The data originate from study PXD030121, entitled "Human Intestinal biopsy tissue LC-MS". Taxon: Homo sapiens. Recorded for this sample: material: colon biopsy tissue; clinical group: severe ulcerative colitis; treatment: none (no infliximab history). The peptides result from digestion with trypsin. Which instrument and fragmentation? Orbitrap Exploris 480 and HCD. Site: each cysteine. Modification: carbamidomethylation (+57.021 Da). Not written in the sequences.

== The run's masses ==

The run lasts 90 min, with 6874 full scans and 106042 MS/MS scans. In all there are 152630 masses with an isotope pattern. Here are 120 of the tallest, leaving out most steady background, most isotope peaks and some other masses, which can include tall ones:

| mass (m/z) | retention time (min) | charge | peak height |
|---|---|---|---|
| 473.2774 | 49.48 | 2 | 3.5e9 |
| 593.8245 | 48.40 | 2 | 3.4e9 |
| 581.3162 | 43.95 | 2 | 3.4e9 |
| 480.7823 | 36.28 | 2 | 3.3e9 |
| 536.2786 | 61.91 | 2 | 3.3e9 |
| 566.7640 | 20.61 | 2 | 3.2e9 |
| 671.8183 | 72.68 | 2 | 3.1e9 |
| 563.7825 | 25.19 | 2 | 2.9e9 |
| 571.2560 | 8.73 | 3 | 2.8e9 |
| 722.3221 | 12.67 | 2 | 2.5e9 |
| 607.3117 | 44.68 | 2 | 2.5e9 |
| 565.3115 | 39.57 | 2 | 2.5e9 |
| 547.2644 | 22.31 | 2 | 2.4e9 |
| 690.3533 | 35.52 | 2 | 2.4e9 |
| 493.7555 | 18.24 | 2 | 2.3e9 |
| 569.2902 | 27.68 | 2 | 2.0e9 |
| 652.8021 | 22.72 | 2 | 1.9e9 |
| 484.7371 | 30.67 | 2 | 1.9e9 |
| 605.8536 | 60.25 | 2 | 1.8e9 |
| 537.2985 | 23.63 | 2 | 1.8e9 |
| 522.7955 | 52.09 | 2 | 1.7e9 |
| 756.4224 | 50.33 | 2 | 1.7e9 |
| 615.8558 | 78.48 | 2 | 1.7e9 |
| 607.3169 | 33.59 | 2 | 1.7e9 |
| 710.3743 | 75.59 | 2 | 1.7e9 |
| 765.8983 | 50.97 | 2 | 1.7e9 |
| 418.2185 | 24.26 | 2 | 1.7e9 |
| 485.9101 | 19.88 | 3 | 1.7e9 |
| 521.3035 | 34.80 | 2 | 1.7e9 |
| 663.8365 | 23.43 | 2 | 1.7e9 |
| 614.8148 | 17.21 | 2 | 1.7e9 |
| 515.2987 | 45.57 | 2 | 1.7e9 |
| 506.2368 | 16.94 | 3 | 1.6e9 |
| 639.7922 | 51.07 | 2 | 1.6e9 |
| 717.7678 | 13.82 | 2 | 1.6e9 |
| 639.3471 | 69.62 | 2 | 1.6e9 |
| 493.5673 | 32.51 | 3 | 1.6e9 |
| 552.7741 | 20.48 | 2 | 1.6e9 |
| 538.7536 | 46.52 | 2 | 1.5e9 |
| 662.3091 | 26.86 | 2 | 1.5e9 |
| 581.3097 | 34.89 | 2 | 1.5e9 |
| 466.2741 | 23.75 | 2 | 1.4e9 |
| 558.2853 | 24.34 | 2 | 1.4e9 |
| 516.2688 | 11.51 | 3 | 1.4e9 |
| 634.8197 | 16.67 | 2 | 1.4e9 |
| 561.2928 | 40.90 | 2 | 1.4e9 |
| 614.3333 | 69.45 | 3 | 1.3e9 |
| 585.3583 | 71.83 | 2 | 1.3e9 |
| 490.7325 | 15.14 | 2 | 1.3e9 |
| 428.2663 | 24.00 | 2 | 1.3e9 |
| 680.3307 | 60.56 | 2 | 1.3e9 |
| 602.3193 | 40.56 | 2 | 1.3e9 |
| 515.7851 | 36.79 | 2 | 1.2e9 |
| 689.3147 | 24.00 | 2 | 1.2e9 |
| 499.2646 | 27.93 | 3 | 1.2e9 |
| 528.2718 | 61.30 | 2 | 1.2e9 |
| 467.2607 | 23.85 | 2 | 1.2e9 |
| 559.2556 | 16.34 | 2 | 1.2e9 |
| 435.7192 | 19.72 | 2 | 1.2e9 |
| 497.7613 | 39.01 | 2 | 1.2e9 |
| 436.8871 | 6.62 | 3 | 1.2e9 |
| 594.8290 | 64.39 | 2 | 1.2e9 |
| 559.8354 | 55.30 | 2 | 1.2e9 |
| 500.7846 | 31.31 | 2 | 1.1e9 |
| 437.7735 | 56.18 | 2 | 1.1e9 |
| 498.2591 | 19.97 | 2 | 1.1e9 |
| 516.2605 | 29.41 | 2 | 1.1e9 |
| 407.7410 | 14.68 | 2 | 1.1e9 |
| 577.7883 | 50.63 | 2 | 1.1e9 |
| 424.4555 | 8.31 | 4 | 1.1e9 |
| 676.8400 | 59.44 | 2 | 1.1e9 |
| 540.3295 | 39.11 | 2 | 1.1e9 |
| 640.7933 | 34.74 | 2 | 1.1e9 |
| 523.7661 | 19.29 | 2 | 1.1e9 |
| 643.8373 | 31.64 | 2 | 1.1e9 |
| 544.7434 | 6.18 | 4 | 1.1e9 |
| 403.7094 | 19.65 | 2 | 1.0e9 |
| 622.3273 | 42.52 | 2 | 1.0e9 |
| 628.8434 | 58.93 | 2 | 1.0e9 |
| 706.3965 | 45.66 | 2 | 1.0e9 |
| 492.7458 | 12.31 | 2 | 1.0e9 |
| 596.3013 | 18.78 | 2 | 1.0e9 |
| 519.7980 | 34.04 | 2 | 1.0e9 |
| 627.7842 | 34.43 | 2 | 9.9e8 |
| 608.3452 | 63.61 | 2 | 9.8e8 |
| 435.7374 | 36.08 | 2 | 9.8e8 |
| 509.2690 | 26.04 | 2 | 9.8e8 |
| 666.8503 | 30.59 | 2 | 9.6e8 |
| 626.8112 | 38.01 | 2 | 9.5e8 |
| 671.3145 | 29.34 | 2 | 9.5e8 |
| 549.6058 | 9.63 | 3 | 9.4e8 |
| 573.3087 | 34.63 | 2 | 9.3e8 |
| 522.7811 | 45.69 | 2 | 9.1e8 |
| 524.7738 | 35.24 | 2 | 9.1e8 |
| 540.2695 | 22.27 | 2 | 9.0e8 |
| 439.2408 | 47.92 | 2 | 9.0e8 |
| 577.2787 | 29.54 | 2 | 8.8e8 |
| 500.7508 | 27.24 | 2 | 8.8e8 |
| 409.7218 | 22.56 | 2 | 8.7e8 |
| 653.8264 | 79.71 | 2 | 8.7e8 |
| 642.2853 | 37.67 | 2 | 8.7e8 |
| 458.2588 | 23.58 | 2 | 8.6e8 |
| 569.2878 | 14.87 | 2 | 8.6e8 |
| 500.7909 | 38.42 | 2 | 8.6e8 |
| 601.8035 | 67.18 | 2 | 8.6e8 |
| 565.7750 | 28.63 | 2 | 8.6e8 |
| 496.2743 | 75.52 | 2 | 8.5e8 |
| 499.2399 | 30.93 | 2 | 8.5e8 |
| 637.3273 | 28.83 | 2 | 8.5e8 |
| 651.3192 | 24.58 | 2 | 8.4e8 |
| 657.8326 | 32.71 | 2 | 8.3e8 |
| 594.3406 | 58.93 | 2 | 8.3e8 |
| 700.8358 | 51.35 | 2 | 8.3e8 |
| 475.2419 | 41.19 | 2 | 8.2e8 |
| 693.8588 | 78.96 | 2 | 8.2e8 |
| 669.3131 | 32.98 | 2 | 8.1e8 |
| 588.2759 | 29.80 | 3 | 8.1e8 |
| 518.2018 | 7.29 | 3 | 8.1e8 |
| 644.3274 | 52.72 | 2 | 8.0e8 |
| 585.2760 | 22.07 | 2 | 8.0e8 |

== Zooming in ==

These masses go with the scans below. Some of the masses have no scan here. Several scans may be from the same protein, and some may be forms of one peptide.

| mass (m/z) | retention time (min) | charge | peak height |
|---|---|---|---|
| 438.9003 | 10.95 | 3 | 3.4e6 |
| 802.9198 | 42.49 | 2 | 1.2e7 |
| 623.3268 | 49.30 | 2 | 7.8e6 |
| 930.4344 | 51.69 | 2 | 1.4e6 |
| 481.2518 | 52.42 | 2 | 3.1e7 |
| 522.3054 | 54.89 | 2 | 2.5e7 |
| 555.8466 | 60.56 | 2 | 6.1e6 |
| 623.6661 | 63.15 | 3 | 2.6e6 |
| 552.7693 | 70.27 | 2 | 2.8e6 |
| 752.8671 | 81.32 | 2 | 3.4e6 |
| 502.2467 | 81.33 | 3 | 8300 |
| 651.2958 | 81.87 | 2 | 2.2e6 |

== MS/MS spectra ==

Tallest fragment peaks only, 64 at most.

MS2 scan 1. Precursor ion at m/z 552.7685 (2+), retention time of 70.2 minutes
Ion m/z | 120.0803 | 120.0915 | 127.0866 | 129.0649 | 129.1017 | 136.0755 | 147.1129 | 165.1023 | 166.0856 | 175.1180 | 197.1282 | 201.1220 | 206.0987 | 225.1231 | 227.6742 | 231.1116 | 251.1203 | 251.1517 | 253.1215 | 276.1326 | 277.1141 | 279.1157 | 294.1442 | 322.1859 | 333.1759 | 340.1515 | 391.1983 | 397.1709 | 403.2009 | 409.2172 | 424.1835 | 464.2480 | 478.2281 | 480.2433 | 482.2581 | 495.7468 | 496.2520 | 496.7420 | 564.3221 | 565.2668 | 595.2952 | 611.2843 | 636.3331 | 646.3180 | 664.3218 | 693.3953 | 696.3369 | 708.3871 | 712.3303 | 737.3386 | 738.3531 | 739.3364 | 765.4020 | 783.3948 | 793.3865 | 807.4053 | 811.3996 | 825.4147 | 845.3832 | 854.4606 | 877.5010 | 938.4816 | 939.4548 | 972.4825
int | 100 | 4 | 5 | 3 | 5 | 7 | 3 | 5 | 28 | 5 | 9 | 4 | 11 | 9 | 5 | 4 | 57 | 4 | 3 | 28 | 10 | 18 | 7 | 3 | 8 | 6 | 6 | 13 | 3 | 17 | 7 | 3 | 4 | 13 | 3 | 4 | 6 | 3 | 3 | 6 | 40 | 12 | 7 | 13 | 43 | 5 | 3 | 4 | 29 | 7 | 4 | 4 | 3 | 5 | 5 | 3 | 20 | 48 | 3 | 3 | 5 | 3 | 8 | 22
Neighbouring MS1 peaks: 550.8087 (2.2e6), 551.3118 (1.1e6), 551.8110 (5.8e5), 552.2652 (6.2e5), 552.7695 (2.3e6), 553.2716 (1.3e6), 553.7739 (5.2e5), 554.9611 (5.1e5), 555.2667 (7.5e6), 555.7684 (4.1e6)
Annotation: y1 166.0856 | y2 294.1442 | b3 391.1983 | b4 478.2281 | b5 565.2668 | b6 664.3218 | b7 811.3996 | b8 939.4548 | y2-H2O 276.1326 | y2-NH3 277.1141 | y3-NH3 424.1835 | y6-H2O 696.3369 | b6-H2O 646.3180 | b7-H2O 793.3865 | a6 636.3331 | Imm-F 120.0803
Top hit: KDFSSVFQF
ID confidence: near certain

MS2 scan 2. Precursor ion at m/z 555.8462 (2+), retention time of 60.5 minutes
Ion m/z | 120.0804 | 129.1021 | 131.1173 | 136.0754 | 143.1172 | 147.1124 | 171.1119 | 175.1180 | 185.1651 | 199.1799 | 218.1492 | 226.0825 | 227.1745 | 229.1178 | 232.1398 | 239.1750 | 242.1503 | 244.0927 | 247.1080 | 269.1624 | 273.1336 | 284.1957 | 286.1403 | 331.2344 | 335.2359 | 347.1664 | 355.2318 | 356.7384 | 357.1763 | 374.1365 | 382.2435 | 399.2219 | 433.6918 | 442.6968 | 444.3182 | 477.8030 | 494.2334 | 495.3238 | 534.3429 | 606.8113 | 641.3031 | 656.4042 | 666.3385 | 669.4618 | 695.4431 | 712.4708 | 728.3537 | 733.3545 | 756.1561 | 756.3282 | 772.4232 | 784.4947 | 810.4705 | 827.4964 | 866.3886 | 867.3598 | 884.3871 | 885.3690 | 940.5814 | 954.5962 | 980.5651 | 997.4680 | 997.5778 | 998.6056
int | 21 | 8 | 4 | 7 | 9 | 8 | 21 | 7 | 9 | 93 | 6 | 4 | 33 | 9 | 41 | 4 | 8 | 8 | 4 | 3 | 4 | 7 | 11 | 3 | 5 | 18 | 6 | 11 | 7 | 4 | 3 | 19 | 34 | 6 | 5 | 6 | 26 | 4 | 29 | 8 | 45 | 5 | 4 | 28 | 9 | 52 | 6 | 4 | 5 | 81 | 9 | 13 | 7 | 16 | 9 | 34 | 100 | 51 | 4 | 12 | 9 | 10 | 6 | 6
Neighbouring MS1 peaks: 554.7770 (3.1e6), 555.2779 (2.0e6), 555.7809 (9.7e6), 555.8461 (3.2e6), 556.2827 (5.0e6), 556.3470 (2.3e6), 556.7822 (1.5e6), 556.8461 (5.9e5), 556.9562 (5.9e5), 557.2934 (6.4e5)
Annotation: y1 147.1124 | y2 218.1492 | y3 331.2344 | y4 444.3182 | y6 712.4708 | y6 2+ 356.7384 | y7 827.4964 | y8 940.5814 | b2 171.1119 | b3 284.1957 | b4 399.2219 | y1-H2O 129.1021 | y6-NH3 695.4431 | y7-NH3 810.4705 | a2 143.1172
Top hit: LGLDPK(carb)LLAK
ID confidence: very likely

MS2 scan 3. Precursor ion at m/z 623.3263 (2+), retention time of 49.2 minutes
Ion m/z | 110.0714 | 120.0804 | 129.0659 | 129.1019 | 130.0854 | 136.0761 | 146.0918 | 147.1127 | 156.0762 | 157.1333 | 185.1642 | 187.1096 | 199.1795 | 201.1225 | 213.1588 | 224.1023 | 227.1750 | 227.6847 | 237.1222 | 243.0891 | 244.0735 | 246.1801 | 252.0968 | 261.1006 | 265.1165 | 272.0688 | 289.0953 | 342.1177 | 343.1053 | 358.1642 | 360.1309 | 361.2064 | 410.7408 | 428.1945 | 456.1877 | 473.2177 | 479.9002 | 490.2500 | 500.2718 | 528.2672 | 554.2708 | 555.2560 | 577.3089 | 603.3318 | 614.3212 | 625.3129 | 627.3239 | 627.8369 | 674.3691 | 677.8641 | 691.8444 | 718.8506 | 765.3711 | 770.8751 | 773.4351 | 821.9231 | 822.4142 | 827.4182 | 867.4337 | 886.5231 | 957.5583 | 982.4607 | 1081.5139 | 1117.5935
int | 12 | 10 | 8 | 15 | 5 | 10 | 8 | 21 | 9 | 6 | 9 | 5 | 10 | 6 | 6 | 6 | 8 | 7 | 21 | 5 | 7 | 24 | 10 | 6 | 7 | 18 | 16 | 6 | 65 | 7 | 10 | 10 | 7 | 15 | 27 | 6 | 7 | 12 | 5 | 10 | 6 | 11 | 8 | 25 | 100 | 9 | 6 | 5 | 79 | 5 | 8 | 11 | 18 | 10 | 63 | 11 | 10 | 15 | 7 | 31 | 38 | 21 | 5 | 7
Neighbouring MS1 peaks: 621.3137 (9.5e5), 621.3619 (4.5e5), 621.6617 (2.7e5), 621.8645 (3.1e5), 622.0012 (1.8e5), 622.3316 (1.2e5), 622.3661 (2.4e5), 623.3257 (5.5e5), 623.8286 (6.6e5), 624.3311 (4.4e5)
Annotation: y1 147.1127 | y2 246.1801 | y3 361.2064 | y4 490.2500 | y5 603.3318 | y6 674.3691 | y7 773.4351 | y8 886.5231 | y9 957.5583 | y10 1117.5935 | b2 289.0953 | b3 360.1309 | b4 473.2177 | y1-H2O 129.1019 | y1-NH3 130.0854 | b2-NH3 272.0688 | b3-H2O 342.1177 | b3-NH3 343.1053 | b4-NH3 456.1877 | b5-H2O 554.2708 | b5-NH3 555.2560 | b6-H2O 625.3129 | b8-H2O 867.4337 | b9-H2O 982.4607 | b10-H2O 1081.5139 | a2 261.1006 | precursor-H2O 2+ 614.3212 | int LV-CO 185.1642 | int LV 213.1588
Top hit: QCALVALEDVK
ID confidence: near certain

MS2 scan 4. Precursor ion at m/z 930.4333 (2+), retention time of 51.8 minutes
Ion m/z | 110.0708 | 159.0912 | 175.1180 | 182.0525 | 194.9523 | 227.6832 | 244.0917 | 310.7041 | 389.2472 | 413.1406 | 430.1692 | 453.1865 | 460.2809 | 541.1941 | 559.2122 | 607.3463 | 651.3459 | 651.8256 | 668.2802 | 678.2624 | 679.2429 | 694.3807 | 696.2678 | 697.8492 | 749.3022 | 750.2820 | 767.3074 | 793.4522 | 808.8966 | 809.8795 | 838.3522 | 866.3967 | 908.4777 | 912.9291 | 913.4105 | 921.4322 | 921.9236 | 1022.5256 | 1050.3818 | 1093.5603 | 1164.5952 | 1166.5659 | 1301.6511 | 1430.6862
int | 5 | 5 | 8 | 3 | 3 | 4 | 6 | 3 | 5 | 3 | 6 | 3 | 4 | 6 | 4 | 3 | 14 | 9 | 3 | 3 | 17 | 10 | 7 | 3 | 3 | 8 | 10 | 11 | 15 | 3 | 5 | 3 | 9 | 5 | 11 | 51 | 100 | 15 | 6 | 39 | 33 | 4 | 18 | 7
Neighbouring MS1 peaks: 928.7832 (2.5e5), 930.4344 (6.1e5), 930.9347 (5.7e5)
Annotation: y1 175.1180 | y3 389.2472 | y4 460.2809 | y5 607.3463 | y6 694.3807 | y7 793.4522 | y8 908.4777 | y9 1022.5256 | y10 1093.5603 | y11 1164.5952 | y12 1301.6511 | y13 1430.6862 | y14 2+ 808.8966 | y15 2+ 866.3967 | b2 244.0917 | b3 430.1692 | b4 559.2122 | b5 696.2678 | b6 767.3074 | b7 838.3522 | b3-NH3 413.1406 | b4-H2O 541.1941 | b5-H2O 678.2624 | b5-NH3 679.2429 | b6-H2O 749.3022 | b6-NH3 750.2820 | b9-NH3 1050.3818 | precursor-H2O 2+ 921.4322 | precursor-NH3 2+ 921.9236 | int WEH 453.1865 | Imm-H 110.0708 | Imm-W 159.0912
Top hit: QDWEHAANDVSFATIR
ID confidence: near certain

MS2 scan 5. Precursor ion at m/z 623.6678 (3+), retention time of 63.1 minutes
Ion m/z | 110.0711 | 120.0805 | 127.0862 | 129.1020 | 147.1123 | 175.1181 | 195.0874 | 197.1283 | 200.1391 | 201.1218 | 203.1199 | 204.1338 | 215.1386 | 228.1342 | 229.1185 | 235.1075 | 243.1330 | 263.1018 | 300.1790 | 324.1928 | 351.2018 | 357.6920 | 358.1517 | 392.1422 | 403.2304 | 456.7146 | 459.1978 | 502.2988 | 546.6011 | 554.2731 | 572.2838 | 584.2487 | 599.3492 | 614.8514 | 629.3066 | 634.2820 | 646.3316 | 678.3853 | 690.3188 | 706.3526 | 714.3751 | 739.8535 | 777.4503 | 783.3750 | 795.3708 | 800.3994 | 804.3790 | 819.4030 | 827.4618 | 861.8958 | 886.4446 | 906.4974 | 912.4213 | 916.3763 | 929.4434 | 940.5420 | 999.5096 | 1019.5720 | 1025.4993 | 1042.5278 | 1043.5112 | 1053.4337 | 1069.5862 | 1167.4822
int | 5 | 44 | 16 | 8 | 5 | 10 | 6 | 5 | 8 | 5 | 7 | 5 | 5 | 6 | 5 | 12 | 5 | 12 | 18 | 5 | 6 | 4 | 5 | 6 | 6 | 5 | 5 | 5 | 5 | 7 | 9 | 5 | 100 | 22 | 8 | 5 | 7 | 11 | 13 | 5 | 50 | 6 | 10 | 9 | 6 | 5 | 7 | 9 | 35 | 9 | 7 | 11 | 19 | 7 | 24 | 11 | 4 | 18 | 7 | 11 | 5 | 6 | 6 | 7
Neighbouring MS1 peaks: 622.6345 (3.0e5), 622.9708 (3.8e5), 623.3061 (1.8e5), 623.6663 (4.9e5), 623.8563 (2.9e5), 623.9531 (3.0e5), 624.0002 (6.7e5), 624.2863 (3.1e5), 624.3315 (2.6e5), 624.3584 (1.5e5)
Annotation: y1 175.1181 | y3 403.2304 | y4 502.2988 | y5 599.3492 | y5 2+ 300.1790 | y6 714.3751 | y6 2+ 357.6920 | y7 827.4618 | y8 940.5420 | y9 1069.5862 | y15 2+ 906.4974 | b2 195.0874 | b3 358.1517 | b4 459.1978 | b5 572.2838 | b6 629.3066 | b7 800.3994 | b8 929.4434 | b9 1042.5278 | b5-H2O 554.2731 | b7-NH3 783.3750 | b8-NH3 912.4213 | b8-NH3 2+ 456.7146 | b9-NH3 1025.4993 | int PV 197.1283 | int ID-CO 201.1218 | int TI 215.1386 | int ID 229.1185 | int EI 243.1330 | Imm-H 110.0711
Top hit: GHYTIGK(carb)EIIDPVLDR
ID confidence: very likely

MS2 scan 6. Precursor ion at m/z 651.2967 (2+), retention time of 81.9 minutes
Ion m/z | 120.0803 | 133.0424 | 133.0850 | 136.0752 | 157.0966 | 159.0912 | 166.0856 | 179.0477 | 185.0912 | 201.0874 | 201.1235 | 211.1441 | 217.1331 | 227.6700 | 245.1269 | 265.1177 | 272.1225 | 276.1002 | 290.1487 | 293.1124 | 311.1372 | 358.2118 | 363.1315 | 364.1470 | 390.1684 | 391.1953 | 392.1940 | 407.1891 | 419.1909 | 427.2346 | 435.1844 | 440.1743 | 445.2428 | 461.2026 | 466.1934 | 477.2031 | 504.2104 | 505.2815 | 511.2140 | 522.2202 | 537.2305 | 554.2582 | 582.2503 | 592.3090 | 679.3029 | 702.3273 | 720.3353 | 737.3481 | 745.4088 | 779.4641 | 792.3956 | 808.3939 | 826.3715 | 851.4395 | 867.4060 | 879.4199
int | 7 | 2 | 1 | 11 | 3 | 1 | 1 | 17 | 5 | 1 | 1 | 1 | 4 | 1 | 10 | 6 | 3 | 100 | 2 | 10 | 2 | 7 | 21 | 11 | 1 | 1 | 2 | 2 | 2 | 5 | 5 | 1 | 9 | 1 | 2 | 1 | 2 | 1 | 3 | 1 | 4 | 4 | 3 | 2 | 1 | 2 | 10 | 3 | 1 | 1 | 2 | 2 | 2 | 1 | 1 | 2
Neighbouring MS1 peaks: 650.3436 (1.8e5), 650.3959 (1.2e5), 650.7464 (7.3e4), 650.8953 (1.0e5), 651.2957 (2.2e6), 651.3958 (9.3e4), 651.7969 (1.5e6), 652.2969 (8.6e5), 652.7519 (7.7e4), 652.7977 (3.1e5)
Annotation: y1 179.0477 | y2 276.1002 | y3 363.1315 | y6 720.3353 | y7 867.4060 | b2 293.1124 | b3 364.1470 | b4 435.1844 | b5 582.2503 | b6 679.3029 | b7 826.3715 | y6-H2O 702.3273 | a2 265.1177 | a4 407.1891 | a5 554.2582 | int SP-CO 157.0966 | int SP 185.0912 | int EA 201.0874 | int LS 201.1235 | int FP-CO 217.1331 | int FP 245.1269 | int EAA 272.1225 | int AAF 290.1487 | int PFL 358.2118 | int FPF 392.1940 | int EAAF 419.1909 | int PFLS 445.2428 | int FPFL 505.2815 | Imm-F 120.0803 | Imm-C(cam) 133.0424 | Imm-Y 136.0752
Top hit: YEAAFPFLSPC
ID confidence: near certain

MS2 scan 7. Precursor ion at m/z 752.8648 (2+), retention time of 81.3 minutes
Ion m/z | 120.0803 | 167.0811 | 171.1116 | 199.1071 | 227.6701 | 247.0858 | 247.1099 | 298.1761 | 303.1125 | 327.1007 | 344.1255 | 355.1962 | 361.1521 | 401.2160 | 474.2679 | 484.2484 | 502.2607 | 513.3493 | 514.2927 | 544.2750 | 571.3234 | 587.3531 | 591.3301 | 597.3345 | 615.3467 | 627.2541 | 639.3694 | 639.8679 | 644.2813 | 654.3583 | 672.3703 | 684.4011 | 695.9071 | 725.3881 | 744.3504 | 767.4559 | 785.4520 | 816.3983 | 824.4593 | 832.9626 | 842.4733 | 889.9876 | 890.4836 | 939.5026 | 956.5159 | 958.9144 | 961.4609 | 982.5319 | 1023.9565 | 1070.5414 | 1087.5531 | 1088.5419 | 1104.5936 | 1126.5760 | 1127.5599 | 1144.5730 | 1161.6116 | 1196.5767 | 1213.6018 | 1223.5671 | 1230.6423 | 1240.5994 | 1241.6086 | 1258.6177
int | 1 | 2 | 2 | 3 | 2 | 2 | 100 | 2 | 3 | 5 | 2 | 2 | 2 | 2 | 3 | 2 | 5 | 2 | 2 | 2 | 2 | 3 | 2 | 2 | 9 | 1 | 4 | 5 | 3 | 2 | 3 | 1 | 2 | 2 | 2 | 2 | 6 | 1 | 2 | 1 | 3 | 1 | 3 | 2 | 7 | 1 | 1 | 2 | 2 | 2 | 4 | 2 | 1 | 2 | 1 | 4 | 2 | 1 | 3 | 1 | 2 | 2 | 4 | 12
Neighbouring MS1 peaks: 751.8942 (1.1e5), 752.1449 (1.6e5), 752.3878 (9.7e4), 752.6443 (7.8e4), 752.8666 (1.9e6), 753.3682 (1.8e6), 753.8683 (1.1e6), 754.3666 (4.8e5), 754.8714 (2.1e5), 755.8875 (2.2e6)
Annotation: y2 247.1099 | y3 361.1521 | b2 199.1071 | b3 298.1761 | b4 355.1962 | b5 502.2607 | b6 615.3467 | b7 672.3703 | b8 785.4520 | b9 842.4733 | b10 956.5159 | b11 1087.5531 | b12 1144.5730 | b13 1258.6177 | y3-NH3 344.1255 | b5-H2O 484.2484 | b6-H2O 597.3345 | b7-H2O 654.3583 | b9-H2O 824.4593 | b12-H2O 1126.5760 | b12-NH3 1127.5599 | b13-H2O 1240.5994 | a2 171.1116 | a5 474.2679 | a6 587.3531 | precursor-NH3 2+ 744.3504 | int GNM 303.1125 | int PVGF 401.2160 | int PVGFIG 571.3234 | Imm-F 120.0803
Top hit: TPVGFIGLGNMGNPM
ID confidence: near certain

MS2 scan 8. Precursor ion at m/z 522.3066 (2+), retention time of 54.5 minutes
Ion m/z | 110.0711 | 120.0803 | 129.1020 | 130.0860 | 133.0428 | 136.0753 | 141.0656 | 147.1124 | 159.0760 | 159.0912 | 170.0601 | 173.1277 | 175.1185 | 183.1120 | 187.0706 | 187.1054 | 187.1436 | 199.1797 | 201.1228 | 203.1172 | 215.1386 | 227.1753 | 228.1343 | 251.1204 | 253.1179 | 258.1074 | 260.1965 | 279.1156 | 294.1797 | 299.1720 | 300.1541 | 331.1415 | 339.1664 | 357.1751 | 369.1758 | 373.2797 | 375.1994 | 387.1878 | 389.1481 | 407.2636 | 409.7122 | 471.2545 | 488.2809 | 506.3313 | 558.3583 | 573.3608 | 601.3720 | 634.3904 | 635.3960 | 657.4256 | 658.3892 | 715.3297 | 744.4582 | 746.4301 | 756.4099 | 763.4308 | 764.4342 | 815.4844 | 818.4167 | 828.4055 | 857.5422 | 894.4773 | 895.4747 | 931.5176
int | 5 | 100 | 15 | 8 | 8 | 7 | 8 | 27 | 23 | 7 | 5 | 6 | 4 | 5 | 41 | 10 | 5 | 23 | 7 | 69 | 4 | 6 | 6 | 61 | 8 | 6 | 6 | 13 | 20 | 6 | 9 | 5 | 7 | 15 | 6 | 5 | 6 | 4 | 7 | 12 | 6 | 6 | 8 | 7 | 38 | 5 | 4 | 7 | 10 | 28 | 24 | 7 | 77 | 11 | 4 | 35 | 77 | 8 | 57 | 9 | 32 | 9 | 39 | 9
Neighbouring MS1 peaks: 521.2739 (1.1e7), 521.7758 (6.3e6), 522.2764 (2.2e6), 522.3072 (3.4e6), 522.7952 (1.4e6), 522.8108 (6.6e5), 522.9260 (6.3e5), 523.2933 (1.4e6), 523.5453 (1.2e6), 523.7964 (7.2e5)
Annotation: y1 147.1124 | y2 260.1965 | y3 373.2797 | y5 558.3583 | y6 657.4256 | y7 744.4582 | y8 857.5422 | b2 187.0706 | b3 300.1541 | b4 387.1878 | y1-H2O 129.1020 | y1-NH3 130.0860 | b4-H2O 369.1758 | a2 159.0760 | int GQL 299.1720
Top hit: GELSVGQLLK
ID confidence: near certain

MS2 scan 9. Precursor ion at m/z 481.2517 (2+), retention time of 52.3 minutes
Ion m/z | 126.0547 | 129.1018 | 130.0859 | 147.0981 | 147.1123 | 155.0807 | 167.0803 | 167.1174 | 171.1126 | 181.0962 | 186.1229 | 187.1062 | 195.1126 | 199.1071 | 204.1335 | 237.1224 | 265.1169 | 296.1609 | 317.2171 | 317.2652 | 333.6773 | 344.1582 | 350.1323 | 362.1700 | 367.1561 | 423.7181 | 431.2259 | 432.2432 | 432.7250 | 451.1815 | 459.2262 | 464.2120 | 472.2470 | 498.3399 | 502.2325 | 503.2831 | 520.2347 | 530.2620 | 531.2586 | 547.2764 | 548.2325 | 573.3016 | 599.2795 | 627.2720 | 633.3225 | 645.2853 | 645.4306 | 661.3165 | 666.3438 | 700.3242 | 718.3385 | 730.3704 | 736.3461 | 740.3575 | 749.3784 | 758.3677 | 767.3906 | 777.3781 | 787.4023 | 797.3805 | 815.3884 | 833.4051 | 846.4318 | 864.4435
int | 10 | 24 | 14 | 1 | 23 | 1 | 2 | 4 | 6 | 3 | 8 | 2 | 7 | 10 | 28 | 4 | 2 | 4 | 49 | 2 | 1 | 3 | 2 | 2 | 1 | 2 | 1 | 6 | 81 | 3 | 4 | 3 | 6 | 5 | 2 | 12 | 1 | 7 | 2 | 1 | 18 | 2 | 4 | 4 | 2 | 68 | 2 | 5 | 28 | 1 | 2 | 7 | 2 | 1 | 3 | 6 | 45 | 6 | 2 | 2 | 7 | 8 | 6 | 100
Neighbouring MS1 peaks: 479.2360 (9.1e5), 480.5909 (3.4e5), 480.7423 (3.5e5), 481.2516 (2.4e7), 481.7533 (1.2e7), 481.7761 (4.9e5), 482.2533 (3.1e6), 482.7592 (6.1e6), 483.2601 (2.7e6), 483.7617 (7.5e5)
Annotation: y1 147.1123 | y2 204.1335 | y3 317.2171 | y4 432.2432 | b4 530.2620 | b5 645.2853 | b6 758.3677 | b7 815.3884 | y1-H2O 129.1018 | y1-NH3 130.0859 | y2-H2O 186.1229 | y2-NH3 187.1062 | b5-H2O 627.2720 | b6-H2O 740.3575 | b7-H2O 797.3805 | a7 787.4023 | precursor-H2O 2+ 472.2470
Top hit: (ac)-MKDIDIGK
ID confidence: likely
Also possible: PPYTVAADK - long shot

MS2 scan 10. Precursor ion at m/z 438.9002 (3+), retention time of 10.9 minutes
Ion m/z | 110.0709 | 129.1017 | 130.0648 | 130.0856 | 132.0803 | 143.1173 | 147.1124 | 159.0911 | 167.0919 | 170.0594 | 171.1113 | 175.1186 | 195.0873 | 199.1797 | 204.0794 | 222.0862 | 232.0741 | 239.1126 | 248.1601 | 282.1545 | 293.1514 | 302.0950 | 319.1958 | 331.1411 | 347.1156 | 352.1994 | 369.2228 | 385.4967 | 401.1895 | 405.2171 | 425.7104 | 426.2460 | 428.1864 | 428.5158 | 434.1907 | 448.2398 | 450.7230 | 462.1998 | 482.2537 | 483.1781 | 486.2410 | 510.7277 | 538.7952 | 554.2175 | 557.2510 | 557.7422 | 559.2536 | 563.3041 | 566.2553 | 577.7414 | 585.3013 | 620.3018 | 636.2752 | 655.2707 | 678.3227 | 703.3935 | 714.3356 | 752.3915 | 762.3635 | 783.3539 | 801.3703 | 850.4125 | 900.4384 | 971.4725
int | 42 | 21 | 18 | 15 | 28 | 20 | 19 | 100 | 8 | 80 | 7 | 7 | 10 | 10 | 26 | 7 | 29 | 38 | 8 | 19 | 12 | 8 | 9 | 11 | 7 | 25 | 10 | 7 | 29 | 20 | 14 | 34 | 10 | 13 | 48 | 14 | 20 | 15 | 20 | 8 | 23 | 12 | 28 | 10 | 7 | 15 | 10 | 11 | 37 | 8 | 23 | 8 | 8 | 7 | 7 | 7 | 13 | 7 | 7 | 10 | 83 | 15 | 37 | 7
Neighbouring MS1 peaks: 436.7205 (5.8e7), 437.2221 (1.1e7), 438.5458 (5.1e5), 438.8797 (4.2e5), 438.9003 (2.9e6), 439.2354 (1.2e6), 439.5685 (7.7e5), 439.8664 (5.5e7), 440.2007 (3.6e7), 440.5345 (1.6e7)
Annotation: y1 175.1186 | y3 369.2228 | y4 426.2460 | y5 563.3041 | y5 2+ 282.1545 | y6 678.3227 | y8 850.4125 | y8 2+ 425.7104 | y9 2+ 482.2537 | y10 2+ 538.7952 | y11 3+ 405.2171 | b2 239.1126 | b3 352.1994 | b7 752.3915 | Imm-H 110.0709
Top hit: THLLTADHGPPR
ID confidence: near certain

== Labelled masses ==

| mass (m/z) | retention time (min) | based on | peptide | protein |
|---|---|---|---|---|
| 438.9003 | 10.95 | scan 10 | THLLTADHGPPR | C8orf82 |
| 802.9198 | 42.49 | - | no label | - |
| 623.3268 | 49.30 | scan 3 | QCALVALEDVK | PFKFB2 |
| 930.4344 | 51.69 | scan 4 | QDWEHAANDVSFATIR | STAT1 |
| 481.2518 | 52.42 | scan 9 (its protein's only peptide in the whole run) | (ac)-MKDIDIGK (uncertain) | ABCC5, if the peptide is right (rests on one peptide) |
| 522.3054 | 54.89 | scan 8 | GELSVGQLLK | ACOT11 |
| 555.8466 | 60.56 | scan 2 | LGLDPK(carb)LLAK | HIBADH |
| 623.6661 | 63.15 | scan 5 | GHYTIGK(carb)EIIDPVLDR | TUBA4A |
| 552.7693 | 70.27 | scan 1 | KDFSSVFQF | HIBADH |
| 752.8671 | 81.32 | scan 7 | TPVGFIGLGNMGNPM | HIBADH |
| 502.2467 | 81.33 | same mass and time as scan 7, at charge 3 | TPVGFIGLGNMGNPM | HIBADH |
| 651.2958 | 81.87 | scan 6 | YEAAFPFLSPC | C8orf82 |

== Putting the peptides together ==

- Scans 1, 2 and 7: 3 peptides of 3-hydroxyisobutyrate dehydrogenase, mitochondrial (HIBADH, P31937). These scans cover residues 40-54, 233-242 and 321-329 of its 336 residues.
- Scans 6 and 10: 2 peptides of UPF0598 protein C8orf82 (C8orf82, Q6P1X6). These scans cover residues 88-98 and 115-126 of its 216 residues.